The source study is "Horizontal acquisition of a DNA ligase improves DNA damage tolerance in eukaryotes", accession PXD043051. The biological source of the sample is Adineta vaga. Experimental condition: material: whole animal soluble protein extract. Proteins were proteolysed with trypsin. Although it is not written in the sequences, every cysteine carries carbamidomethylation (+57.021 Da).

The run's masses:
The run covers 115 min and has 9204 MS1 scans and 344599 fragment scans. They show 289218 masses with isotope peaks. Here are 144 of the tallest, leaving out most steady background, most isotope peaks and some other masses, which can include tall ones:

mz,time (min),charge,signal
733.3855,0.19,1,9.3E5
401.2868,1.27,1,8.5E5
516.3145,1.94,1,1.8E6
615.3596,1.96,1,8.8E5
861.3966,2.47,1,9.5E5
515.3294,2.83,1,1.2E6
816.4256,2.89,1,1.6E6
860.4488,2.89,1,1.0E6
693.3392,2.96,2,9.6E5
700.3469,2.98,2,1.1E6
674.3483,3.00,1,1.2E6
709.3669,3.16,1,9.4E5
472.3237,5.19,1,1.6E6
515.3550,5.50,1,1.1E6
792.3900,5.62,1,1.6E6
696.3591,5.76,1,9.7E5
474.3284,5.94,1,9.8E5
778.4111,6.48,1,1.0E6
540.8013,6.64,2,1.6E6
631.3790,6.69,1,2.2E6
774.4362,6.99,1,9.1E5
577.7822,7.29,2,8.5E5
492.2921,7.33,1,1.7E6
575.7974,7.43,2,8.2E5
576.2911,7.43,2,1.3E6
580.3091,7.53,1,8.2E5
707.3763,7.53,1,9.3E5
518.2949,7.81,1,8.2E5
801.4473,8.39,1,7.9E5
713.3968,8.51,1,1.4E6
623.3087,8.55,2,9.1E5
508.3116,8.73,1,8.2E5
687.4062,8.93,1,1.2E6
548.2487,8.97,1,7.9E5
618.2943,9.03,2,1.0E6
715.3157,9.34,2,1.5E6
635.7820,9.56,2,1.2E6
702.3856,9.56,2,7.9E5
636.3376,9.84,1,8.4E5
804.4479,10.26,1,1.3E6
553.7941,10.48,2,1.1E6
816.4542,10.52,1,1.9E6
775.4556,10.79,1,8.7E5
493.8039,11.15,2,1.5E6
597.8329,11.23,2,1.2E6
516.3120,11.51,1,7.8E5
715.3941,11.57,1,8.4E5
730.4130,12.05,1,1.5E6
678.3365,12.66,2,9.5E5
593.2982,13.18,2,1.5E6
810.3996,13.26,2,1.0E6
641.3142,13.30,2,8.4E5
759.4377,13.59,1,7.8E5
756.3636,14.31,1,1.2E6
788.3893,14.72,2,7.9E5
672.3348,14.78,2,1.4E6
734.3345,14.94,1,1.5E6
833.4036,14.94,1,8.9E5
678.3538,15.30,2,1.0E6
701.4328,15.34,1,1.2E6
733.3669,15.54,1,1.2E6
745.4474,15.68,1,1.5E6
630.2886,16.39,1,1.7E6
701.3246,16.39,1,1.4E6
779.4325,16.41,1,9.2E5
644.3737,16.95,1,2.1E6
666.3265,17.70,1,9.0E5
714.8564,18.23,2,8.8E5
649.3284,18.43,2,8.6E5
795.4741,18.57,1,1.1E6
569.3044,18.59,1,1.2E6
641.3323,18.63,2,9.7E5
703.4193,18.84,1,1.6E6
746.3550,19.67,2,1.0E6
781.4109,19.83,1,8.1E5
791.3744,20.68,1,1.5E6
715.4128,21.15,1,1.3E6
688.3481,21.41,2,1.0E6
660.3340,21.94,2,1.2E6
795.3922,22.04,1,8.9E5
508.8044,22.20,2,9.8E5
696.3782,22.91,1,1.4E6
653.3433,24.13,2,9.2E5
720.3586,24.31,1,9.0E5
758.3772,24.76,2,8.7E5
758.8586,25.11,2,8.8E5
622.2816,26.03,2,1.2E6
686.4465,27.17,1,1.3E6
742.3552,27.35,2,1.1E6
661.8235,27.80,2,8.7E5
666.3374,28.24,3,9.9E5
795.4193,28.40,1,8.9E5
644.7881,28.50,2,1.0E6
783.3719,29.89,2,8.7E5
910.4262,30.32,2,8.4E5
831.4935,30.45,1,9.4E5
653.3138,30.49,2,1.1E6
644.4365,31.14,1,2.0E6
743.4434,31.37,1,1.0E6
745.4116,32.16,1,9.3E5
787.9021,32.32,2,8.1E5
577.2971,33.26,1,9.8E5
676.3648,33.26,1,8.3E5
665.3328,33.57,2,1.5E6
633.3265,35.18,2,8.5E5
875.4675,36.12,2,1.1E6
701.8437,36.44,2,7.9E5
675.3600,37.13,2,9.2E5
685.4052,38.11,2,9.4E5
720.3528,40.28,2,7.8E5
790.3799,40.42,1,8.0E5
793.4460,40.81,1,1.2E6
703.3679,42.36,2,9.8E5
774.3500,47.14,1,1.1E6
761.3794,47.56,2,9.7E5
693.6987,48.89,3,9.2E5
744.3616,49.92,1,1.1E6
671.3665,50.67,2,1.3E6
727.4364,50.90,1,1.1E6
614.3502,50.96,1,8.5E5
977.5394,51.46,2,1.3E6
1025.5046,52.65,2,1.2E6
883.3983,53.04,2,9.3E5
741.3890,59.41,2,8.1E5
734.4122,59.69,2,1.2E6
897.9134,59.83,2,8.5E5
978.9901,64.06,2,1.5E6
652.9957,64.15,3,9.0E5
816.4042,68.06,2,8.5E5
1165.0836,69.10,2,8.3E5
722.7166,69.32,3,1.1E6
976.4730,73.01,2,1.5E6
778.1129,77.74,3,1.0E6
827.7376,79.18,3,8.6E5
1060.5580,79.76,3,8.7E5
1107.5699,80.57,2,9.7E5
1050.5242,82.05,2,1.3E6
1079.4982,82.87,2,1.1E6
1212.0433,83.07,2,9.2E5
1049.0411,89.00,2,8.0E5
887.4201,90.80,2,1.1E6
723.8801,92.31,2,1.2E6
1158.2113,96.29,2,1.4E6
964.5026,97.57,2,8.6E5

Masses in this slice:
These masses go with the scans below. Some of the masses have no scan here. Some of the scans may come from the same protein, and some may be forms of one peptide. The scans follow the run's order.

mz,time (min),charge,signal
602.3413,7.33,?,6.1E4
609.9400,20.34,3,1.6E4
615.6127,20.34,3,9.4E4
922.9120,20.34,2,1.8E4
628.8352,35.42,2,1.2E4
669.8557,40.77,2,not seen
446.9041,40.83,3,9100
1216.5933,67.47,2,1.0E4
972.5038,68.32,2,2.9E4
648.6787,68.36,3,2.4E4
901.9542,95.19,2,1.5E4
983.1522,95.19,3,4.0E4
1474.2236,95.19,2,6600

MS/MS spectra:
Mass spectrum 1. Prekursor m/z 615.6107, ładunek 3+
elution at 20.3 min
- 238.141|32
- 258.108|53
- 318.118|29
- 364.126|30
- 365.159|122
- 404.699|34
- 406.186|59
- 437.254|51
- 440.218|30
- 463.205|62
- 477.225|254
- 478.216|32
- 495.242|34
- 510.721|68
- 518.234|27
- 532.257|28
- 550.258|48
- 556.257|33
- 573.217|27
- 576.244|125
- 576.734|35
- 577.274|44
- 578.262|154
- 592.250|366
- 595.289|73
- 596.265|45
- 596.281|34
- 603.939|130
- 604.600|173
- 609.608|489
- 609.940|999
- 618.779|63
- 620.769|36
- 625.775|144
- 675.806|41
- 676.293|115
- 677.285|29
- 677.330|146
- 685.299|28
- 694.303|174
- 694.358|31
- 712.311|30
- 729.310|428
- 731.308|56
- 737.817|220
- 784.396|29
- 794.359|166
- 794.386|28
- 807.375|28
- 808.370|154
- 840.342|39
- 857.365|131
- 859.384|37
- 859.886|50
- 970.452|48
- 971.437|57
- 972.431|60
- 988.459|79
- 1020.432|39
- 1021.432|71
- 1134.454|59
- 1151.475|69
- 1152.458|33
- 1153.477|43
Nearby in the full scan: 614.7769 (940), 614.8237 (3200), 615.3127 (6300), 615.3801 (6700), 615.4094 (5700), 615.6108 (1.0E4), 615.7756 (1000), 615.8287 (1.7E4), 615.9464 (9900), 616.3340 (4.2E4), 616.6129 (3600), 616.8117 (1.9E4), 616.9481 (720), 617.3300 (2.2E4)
Peak labels: 258.108 is b2+, 318.118 is y2-NH3+, 365.159 is y6++, 406.186 is y3+, 437.254 is int(LSHV), 440.218 is b4-H2O+, 477.225 is y4+, 510.721 is y8++, 576.244 is y9++, 577.274 is b5-H2O+, 578.262 is b5-NH3+, 592.250 is y5+, 595.289 is b5+, 609.608 is p-H2O+++, 609.940 is p-NH3+++, 618.779 is b10-NH3++, 625.775 is y10++, 675.806 is b11-H2O++, 676.293 is b11-NH3++, 677.330 is b6-NH3+, 685.299 is y11-H2O++, 694.303 is y11++, 694.358 is b6+, 729.310 is y6+, 737.817 is y12++, 794.359 is y13++, 807.375 is b7-H2O+, 808.370 is b7-NH3+, 840.342 is y7-NH3+, 857.365 is y7+, 970.452 is b8-H2O+, 971.437 is b8-NH3+, 988.459 is b8+, 1020.432 is y8+, 1134.454 is y9-NH3+, 1151.475 is y9+
Likeliest peptide: QELSHVMYQHDAACR 99%
Source protein: Pre-mRNA-processing factor 19 (BJG266_LOCUS523, A0A813PM20, Adineta steineri)

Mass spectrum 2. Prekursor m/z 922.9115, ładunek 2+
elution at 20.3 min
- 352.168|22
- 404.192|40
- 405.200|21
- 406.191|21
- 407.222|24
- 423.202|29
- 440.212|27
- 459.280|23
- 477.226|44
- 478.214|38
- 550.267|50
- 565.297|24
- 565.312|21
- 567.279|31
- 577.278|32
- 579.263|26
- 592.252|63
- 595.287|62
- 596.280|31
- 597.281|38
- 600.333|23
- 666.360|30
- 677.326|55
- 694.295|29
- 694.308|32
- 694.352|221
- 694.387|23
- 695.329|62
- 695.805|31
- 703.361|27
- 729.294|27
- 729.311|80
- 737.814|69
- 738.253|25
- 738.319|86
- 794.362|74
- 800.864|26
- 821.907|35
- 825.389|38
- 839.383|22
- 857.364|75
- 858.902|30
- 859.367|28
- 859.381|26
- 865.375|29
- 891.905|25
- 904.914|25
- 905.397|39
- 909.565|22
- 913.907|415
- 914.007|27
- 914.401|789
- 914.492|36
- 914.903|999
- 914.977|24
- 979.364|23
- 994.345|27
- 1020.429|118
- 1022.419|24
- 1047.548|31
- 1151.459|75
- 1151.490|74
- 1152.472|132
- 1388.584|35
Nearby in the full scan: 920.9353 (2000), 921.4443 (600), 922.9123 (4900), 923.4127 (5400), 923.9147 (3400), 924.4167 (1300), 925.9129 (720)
Same neutral mass as scan 1, at another charge and at about the same time. Shared peaks include that scan's y5+, y6+, y7+, y8+, y9+, y11++, y12++ and y13++.
Peak labels: 404.192 is b7-H2O++, 406.191 is y3+, 440.212 is b4-H2O+, 477.226 is y4+, 577.278 is b5-H2O+, 592.252 is y5+, 595.287 is b5+, 666.360 is a6+, 677.326 is b6-NH3+, 694.308 is y11++, 694.352 is b6+, 729.311 is y6+, 737.814 is y12++, 738.319 is y12++ iso1, 794.362 is y13++, 825.389 is b7+, 857.364 is y7+, 913.907 is p-H2O++, 914.401 is p-NH3++, 914.903 is p-NH3++ iso1, 1020.429 is y8+, 1151.459 is y9+
Likeliest peptide: QELSHVMYQHDAACR 99%
Source protein: Pre-mRNA-processing factor 19 (BJG266_LOCUS523, A0A813PM20, Adineta steineri)

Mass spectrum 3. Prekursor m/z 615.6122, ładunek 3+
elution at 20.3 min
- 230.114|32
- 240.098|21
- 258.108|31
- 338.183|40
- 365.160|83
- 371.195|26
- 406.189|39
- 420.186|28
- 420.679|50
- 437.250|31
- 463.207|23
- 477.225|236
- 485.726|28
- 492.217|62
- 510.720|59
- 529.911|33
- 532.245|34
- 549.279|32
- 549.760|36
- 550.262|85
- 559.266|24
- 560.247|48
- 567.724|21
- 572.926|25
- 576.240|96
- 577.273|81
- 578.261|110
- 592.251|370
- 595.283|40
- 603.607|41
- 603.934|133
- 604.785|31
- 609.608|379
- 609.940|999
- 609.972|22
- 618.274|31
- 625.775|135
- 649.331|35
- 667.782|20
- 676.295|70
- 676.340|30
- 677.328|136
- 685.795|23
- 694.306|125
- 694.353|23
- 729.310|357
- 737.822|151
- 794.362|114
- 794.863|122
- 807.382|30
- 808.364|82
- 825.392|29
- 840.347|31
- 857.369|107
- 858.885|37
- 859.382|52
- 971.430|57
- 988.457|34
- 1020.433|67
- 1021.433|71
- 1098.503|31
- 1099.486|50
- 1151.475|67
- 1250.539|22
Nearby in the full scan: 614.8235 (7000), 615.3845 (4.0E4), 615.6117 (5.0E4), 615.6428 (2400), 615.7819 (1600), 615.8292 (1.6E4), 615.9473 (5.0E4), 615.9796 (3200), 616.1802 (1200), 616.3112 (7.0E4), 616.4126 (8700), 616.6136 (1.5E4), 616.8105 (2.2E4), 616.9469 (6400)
Same precursor as scan 1 and at about the same time. Recurring here: scan 1's y8+, y8++, y9+, y9++, y10++, y11++, y12++ and y13++.
Peak labels: 230.114 is a2+, 240.098 is b2-H2O+, 258.108 is b2+, 338.183 is int(LSH), 365.160 is y6++, 371.195 is b3+, 406.189 is y3+, 420.186 is y7-H2O++, 420.679 is y7-NH3++, 437.250 is int(LSHV), 477.225 is y4+, 485.726 is b8-H2O++, 492.217 is y12+++, 510.720 is y8++, 529.911 is y13+++, 549.760 is b9-H2O++, 567.724 is y9-NH3++, 572.926 is y14+++, 576.240 is y9++, 577.273 is b5-H2O+, 578.261 is b5-NH3+, 592.251 is y5+, 595.283 is b5+, 609.608 is p-H2O+++, 609.940 is p-NH3+++, 625.775 is y10++, 676.295 is b11-NH3++, 676.340 is b6-H2O+, 677.328 is b6-NH3+, 685.795 is y11-NH3++, 694.306 is y11++, 694.353 is b6+, 729.310 is y6+, 737.822 is y12++, 794.362 is y13++, 794.863 is y13++ iso1, 807.382 is b7-H2O+, 808.364 is b7-NH3+, 825.392 is b7+, 840.347 is y7-NH3+, 857.369 is y7+, 858.885 is y14++, 859.382 is y14++ iso1, 971.430 is b8-NH3+, 988.457 is b8+, 1020.433 is y8+, 1021.433 is y8+ iso1, 1098.503 is b9-H2O+, 1099.486 is b9-NH3+, 1151.475 is y9+, 1250.539 is y10+
Likeliest peptide: QELSHVMYQHDAACR 99%
Source protein: Pre-mRNA-processing factor 19 (BJG266_LOCUS523, A0A813PM20, Adineta steineri)

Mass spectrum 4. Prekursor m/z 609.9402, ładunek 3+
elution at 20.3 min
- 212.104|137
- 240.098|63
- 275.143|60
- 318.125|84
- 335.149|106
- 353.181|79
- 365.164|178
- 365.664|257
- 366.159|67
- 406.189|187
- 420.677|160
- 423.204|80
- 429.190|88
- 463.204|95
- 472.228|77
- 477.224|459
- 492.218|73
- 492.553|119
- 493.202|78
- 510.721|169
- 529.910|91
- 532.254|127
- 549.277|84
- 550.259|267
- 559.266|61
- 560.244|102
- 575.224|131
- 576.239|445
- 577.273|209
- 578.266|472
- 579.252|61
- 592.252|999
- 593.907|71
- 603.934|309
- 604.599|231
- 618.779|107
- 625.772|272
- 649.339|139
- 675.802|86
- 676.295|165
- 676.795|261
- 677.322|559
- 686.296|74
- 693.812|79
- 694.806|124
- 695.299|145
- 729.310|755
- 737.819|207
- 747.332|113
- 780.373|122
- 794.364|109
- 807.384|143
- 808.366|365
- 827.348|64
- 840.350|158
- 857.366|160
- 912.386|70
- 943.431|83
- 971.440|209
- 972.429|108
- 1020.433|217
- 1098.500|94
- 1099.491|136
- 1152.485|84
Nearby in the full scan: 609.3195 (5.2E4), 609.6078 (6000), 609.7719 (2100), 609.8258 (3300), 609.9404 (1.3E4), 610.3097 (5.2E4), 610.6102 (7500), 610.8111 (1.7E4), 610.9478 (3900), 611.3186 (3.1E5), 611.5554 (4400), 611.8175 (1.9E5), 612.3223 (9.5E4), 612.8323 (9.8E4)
Relative to scan 2, this peptide measures about 17.01 Da lighter. Shared peaks include scan 2's y3+, y4+, y5+, y6+, y7+, y8+, y12++ and y13++. Shifted by that mass: that scan's b5+ to 578.266, b7+ to 808.366.
Peak labels: 318.125 is y2-NH3+, 335.149 is y2+, 365.164 is y6++, 406.189 is y3+, 420.677 is y7-NH3++, 429.190 is y7++, 477.224 is y4+, 492.218 is y12+++, 492.553 is y12+++ iso1, 510.721 is y8++, 529.910 is y13+++, 560.244 is b5-H2O+, 575.224 is y5-NH3+, 576.239 is y9++, 578.266 is b5+, 592.252 is y5+, 603.934 is p-H2O+++, 618.779 is b10++, 625.772 is y10++, 676.295 is b11++, 676.795 is b11++ iso1, 677.322 is b6+, 729.310 is y6+, 737.819 is y12++, 747.332 is b13++, 780.373 is a7+, 794.364 is y13++, 808.366 is b7+, 827.348 is b14++, 840.350 is y7-NH3+, 857.366 is y7+, 943.431 is a8+, 971.440 is b8+, 1020.433 is y8+, 1099.491 is b9+
Likeliest peptide: [Gln->pyro-Glu]-QELSHVMYQHDAACR 99%
Source protein: Pre-mRNA-processing factor 19 (BJG266_LOCUS523, A0A813PM20, Adineta steineri)

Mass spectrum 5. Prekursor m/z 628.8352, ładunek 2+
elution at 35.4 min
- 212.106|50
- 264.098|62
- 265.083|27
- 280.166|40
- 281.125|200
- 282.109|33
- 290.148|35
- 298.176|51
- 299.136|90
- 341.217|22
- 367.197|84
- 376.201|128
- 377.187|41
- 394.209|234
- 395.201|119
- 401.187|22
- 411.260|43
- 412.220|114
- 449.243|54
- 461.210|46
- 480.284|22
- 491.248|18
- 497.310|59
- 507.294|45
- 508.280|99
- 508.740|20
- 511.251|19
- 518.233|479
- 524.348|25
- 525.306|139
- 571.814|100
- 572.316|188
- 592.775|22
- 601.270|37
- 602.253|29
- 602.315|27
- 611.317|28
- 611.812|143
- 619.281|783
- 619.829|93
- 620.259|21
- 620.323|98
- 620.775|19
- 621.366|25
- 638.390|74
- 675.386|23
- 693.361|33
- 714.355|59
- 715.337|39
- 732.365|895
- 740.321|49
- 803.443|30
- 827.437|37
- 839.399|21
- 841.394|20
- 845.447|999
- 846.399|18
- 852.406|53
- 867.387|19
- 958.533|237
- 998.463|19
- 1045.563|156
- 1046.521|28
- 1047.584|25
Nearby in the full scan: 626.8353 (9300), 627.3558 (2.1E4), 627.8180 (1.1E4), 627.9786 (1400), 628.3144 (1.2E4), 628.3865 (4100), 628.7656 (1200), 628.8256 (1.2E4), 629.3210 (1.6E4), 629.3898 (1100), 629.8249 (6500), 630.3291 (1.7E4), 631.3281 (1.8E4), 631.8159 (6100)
Peak labels: 212.106 is b2+, 280.166 is int(PSI-H2O), 281.125 is b3-H2O+, 282.109 is b3-NH3+, 290.148 is y2+, 298.176 is int(PSI), 299.136 is b3+, 394.209 is b4-H2O+, 411.260 is int(PSII), 412.220 is b4+, 461.210 is y4+, 497.310 is a5+, 507.294 is b5-H2O+, 508.280 is b5-NH3+, 518.233 is y5+, 524.348 is int(PSIIL), 525.306 is b5+, 571.814 is y11++, 601.270 is y6-H2O+, 602.253 is y6-NH3+, 619.281 is y6+, 619.829 is p-H2O++, 620.323 is p-NH3++, 621.366 is b6-NH3+, 638.390 is b6+, 714.355 is y7-H2O+, 715.337 is y7-NH3+, 732.365 is y7+, 827.437 is y8-H2O+, 845.447 is y8+, 958.533 is y9+, 1045.563 is y10+
Likeliest peptide: NPSIILTGGNDR 99%
Source protein: Pre-mRNA-processing factor 19 (BJG266_LOCUS523, A0A813PM20, Adineta steineri)

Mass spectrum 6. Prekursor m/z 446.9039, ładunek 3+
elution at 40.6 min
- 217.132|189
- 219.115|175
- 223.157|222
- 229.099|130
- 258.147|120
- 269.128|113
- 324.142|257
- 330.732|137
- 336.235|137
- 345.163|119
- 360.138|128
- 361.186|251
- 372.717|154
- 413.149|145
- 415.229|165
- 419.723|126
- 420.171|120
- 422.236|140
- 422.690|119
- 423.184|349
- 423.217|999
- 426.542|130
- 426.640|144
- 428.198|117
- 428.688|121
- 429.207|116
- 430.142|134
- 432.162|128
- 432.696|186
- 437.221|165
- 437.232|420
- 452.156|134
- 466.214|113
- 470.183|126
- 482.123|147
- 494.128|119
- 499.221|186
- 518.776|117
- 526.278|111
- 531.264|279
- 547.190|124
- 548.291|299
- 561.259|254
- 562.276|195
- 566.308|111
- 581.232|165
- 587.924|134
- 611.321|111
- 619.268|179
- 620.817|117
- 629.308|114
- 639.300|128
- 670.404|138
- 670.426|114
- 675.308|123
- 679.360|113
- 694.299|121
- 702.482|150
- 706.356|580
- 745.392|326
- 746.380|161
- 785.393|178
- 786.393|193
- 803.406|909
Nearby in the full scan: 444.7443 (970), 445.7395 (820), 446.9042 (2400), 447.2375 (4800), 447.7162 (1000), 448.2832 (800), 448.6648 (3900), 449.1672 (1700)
Peak labels: 345.163 is y6-NH3++, 423.217 is b3+, 437.232 is int(WHI), 518.776 is y9-NH3++, 531.264 is y4-NH3+, 548.291 is y4+, 611.321 is y10-H2O++, 706.356 is y6+, 785.393 is y7-H2O+, 786.393 is y7-NH3+, 803.406 is y7+
Likeliest peptide: VWHIPSAQCLK 90%
Source protein: Pre-mRNA-processing factor 19 (BJG266_LOCUS523, A0A813PM20, Adineta steineri)

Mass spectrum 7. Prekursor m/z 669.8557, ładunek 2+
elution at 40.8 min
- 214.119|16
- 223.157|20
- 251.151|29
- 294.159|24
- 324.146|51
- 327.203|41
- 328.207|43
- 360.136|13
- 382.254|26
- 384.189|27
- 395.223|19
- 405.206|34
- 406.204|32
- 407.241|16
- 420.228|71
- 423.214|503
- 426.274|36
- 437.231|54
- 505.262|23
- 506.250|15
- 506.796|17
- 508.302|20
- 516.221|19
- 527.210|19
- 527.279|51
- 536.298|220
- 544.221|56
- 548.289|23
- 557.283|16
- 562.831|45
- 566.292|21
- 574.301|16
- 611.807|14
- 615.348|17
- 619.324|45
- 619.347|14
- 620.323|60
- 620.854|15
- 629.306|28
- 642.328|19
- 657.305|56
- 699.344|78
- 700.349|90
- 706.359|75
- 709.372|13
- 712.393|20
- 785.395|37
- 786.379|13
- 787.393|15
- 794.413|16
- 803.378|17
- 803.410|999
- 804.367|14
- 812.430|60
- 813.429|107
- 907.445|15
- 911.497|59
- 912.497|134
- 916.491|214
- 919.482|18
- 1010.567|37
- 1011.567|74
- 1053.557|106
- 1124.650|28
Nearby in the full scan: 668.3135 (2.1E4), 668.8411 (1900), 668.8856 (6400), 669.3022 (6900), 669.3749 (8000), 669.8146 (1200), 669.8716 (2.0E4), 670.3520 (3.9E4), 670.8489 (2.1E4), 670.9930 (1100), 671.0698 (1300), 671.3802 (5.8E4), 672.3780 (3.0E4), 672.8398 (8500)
Same neutral mass as scan 6, in a different charge state and at about the same time. Shared peaks include that scan's b3+, y4+, y6+ and y7+.
Peak labels: 223.157 is int(HI-CO), 251.151 is int(HI), 324.146 is int(WH), 360.136 is int(AQC), 384.189 is int(PSAQ), 395.223 is a3+, 405.206 is b3-H2O+, 420.228 is y3+, 423.214 is b3+, 437.231 is int(WHI), 508.302 is a4+, 527.279 is y9++, 536.298 is b4+, 544.221 is int(PSAQC), 548.289 is y4+, 611.807 is y10-NH3++, 615.348 is b5-H2O+, 619.324 is y5+, 620.323 is y10++, 657.305 is int(PSAQCL), 706.359 is y6+, 785.395 is y7-H2O+, 786.379 is y7-NH3+, 803.410 is y7+, 916.491 is y8+, 919.482 is b8+, 1053.557 is y9+
Likeliest peptide: VWHIPSAQCLK 99%
Source protein: Pre-mRNA-processing factor 19 (BJG266_LOCUS523, A0A813PM20, Adineta steineri)

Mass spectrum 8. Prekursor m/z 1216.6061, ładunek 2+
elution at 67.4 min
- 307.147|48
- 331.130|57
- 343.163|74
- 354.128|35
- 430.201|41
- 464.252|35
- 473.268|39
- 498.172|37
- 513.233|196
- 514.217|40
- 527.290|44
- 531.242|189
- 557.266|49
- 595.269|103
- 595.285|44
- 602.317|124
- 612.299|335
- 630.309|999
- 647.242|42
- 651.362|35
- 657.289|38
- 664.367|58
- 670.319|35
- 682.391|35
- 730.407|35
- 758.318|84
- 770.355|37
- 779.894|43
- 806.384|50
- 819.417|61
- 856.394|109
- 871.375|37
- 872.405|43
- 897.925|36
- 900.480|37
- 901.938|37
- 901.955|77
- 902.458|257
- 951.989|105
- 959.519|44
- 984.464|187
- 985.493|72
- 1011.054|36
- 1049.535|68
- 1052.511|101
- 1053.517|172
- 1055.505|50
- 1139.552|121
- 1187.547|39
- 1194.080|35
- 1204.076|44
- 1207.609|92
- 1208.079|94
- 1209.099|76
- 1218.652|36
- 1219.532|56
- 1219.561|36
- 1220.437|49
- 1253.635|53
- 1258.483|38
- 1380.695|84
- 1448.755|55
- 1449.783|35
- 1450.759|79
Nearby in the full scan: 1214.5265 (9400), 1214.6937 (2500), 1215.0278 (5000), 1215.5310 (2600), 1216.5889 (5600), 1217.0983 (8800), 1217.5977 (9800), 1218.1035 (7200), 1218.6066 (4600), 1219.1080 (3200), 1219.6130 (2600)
Peak labels: 343.163 is int(NEV), 513.233 is b5-H2O+, 514.217 is b5-NH3+, 531.242 is b5+, 602.317 is a6+, 612.299 is b6-H2O+, 630.309 is b6+, 664.367 is int(PEQPVL), 779.894 is y14-H2O++, 856.394 is b8+, 901.955 is y16++, 984.464 is b9+, 1052.511 is y9+, 1139.552 is y10+, 1207.609 is p-H2O++, 1208.079 is p-NH3++, 1380.695 is b13+, 1448.755 is y13+
Likeliest peptide: SLSNEVPEQPVLSPVSGCIYEK 90%
Source protein: Pre-mRNA-processing factor 19 (BJG266_LOCUS523, A0A813PM20, Adineta steineri)

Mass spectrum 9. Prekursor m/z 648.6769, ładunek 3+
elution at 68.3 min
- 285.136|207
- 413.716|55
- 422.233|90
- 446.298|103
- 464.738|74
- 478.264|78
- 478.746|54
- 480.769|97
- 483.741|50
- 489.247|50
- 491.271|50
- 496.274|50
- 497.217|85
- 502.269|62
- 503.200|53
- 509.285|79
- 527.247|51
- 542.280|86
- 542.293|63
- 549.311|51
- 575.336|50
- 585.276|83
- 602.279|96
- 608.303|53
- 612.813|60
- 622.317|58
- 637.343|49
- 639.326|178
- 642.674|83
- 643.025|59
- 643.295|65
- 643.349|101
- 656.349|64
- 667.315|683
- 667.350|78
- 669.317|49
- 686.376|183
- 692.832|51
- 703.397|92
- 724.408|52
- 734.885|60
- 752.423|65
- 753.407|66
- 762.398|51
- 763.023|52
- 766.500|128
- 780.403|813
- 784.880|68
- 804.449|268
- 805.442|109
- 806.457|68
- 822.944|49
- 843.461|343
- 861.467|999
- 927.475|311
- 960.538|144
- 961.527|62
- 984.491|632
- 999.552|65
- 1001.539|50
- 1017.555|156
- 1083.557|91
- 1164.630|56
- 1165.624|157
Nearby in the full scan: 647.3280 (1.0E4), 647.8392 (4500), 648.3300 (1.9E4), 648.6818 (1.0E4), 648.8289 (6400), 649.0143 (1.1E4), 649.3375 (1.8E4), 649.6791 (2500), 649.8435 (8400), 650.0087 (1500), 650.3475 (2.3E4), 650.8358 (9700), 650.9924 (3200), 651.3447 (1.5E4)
Peak labels: 285.136 is b2+, 422.233 is y8-H2O++, 446.298 is y4+, 480.769 is y9++, 483.741 is b9-H2O++, 496.274 is int(PDGII), 497.217 is b4+, 509.285 is y10++, 542.280 is b10++, 575.336 is y5+, 639.326 is a6+, 642.674 is p-H2O+++, 643.349 is int(PDGIIF), 667.315 is b6+, 686.376 is y6-NH3+, 703.397 is y6+, 724.408 is y14++, 762.398 is b7-H2O+, 780.403 is b7+, 784.880 is b15-NH3++, 804.449 is y7+, 843.461 is y8-H2O+, 861.467 is y8+, 927.475 is b8+, 960.538 is y9+, 984.491 is b9+, 999.552 is y10-H2O+, 1017.555 is y10+, 1083.557 is b10+, 1164.630 is y11+
Likeliest peptide: FHPDGIIFGVGTQESVIK 99%
Source protein: Pre-mRNA-processing factor 19 (BJG266_LOCUS523, A0A813PM20, Adineta steineri)

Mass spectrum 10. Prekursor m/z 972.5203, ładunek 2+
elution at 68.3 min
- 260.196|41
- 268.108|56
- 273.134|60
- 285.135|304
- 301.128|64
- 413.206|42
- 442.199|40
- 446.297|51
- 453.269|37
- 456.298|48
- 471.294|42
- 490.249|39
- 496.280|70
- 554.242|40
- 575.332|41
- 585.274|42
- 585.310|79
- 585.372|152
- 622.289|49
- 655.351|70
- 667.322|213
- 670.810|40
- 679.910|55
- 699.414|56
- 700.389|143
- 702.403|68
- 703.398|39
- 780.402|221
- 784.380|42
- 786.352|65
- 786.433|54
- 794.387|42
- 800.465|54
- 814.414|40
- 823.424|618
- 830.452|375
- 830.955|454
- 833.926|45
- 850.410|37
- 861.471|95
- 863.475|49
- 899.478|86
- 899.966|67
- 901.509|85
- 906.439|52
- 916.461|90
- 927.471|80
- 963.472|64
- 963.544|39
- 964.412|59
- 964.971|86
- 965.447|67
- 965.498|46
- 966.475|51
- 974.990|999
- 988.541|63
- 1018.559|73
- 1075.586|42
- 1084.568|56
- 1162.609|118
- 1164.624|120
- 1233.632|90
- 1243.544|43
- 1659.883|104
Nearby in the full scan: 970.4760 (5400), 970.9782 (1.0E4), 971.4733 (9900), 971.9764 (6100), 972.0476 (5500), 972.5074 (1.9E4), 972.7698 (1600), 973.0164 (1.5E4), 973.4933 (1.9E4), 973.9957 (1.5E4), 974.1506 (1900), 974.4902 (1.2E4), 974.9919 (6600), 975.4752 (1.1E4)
The same neutral mass as scan 9, at another charge and at about the same time. Recurring here: that scan's b6+, b7+, b8+, y4+, y5+, y6+, y8+ and y11+.
Peak labels: 260.196 is y2+, 285.135 is b2+, 446.297 is y4+, 554.242 is b5+, 575.332 is y5+, 667.322 is b6+, 703.398 is y6+, 780.402 is b7+, 784.380 is b15-H2O++, 786.433 is y7-H2O+, 830.452 is y16++, 830.955 is y16++ iso1, 833.926 is b16-H2O++, 861.471 is y8+, 899.478 is a8+, 927.471 is b8+, 966.475 is b9-H2O+, 1164.624 is y11+, 1659.883 is y16+
Likeliest peptide: FHPDGIIFGVGTQESVIK 99%
Source protein: Pre-mRNA-processing factor 19 (BJG266_LOCUS523, A0A813PM20, Adineta steineri)

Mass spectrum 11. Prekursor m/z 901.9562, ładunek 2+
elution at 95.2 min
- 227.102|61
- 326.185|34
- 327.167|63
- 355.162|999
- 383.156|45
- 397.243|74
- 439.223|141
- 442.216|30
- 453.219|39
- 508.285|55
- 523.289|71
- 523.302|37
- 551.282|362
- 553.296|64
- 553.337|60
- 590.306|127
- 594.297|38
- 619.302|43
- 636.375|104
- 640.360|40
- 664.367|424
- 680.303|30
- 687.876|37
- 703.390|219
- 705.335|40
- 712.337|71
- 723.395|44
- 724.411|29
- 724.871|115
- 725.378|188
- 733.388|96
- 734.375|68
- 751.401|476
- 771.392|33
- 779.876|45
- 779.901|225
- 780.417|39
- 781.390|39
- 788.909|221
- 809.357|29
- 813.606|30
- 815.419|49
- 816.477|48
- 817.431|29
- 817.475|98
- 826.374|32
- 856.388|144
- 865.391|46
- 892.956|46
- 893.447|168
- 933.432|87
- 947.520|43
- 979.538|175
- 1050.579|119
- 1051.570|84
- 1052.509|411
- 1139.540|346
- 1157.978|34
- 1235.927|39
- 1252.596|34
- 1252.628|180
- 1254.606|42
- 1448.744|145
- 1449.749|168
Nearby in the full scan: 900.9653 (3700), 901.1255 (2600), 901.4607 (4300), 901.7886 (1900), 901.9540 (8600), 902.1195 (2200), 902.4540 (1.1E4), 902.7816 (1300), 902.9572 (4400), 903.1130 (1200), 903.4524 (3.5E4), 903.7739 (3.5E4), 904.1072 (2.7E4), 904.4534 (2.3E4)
Against scan 8, this peptide measures about 629.30 Da lighter. The peaks in common include that scan's y9+, y10+ and y13+. Shifted by that mass: that scan's b9+ to 355.162 (b3+ here), b13+ to 751.401 (b7+ here).
Peak labels: 227.102 is b2+, 327.167 is a3+, 355.162 is b3+, 397.243 is int(PVLS), 439.223 is y3+, 523.289 is a5+, 551.282 is b5+, 636.375 is a6+, 664.367 is b6+, 712.337 is y5+, 724.871 is y13++, 725.378 is y13++ iso1, 733.388 is b7-H2O+, 734.375 is b7-NH3+, 751.401 is b7+, 779.901 is y14-H2O++, 788.909 is y14++, 856.388 is y7+, 892.956 is p-H2O++, 893.447 is p-NH3++, 947.520 is b9+, 1052.509 is y9+, 1139.540 is y10+, 1252.628 is y11+, 1448.744 is y13+, 1449.749 is y13+ iso1
Likeliest peptide: PEQPVLSPVSGCIYEK 99%
Source protein: Pre-mRNA-processing factor 19 (BJG266_LOCUS523, A0A813PM20, Adineta steineri)

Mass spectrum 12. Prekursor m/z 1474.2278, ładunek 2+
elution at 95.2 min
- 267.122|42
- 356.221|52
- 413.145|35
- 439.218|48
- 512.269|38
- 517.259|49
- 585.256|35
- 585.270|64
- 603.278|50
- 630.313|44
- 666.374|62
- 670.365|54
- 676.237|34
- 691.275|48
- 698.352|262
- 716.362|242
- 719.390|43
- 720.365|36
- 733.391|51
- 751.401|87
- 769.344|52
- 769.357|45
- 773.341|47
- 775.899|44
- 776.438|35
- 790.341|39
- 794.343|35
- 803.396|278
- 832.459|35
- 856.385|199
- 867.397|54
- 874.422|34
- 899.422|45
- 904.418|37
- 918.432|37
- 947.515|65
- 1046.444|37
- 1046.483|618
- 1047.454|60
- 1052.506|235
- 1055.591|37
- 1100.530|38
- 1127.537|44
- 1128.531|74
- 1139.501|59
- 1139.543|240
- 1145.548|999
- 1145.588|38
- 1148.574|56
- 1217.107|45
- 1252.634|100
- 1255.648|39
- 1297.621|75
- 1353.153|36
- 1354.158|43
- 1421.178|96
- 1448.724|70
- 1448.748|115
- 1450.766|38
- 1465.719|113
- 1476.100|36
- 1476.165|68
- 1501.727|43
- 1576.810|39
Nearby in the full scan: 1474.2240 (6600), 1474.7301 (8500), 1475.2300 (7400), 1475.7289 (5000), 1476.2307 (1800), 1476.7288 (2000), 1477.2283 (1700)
Relative to scan 8, this peptide measures about 515.24 Da heavier. Recurring here: that scan's y9+, y10+ and y13+. Shifted by that mass: that scan's b5+ to 1046.483 (b9+ here), b6+ to 1145.548 (b10+ here).
Peak labels: 356.221 is b3+, 439.218 is y3+, 585.270 is b5-H2O+, 603.278 is b5+, 698.352 is b6-H2O+, 716.362 is b6+, 769.357 is y6+, 803.396 is b7+, 856.385 is y7+, 899.422 is b8-H2O+, 1046.483 is b9+, 1052.506 is y9+, 1127.537 is b10-H2O+, 1128.531 is b10-NH3+, 1139.543 is y10+, 1145.548 is b10+, 1252.634 is y11+, 1353.153 is y24++, 1448.748 is y13+, 1465.719 is p-NH3++, 1576.810 is y14+
Likeliest peptide: [Acetyl]-SLICSLSNEVPEQPVLSPVSGCIYEK 99%
Source protein: Pre-mRNA-processing factor 19 (BJG266_LOCUS523, A0A813PM20, Adineta steineri)

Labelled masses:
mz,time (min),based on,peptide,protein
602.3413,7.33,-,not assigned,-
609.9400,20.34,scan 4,[Gln->pyro-Glu]-QELSHVMYQHDAACR,Pre-mRNA-processing factor 19 (A0A813PM20)
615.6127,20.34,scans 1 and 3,QELSHVMYQHDAACR,Pre-mRNA-processing factor 19 (A0A813PM20)
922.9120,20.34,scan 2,QELSHVMYQHDAACR,Pre-mRNA-processing factor 19 (A0A813PM20)
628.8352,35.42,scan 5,NPSIILTGGNDR,Pre-mRNA-processing factor 19 (A0A813PM20)
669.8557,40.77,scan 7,VWHIPSAQCLK,Pre-mRNA-processing factor 19 (A0A813PM20)
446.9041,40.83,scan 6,VWHIPSAQCLK,Pre-mRNA-processing factor 19 (A0A813PM20)
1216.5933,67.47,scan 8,SLSNEVPEQPVLSPVSGCIYEK,Pre-mRNA-processing factor 19 (A0A813PM20)
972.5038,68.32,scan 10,FHPDGIIFGVGTQESVIK,Pre-mRNA-processing factor 19 (A0A813PM20)
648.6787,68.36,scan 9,FHPDGIIFGVGTQESVIK,Pre-mRNA-processing factor 19 (A0A813PM20)
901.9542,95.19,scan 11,PEQPVLSPVSGCIYEK,Pre-mRNA-processing factor 19 (A0A813PM20)
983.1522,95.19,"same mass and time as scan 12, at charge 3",[Acetyl]-SLICSLSNEVPEQPVLSPVSGCIYEK,Pre-mRNA-processing factor 19 (A0A813PM20)
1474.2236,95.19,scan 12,[Acetyl]-SLICSLSNEVPEQPVLSPVSGCIYEK,Pre-mRNA-processing factor 19 (A0A813PM20)

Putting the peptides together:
- Scans 1, 2, 3, 4, 5, 6, 7, 8, 9, 10, 11 and 12: 7 peptides of Pre-mRNA-processing factor 19 (BJG266_LOCUS523, A0A813PM20, Adineta steineri). These scans cover residues 2-27, 101-115, 239-250, 296-306 and 364-381 of its 514 residues.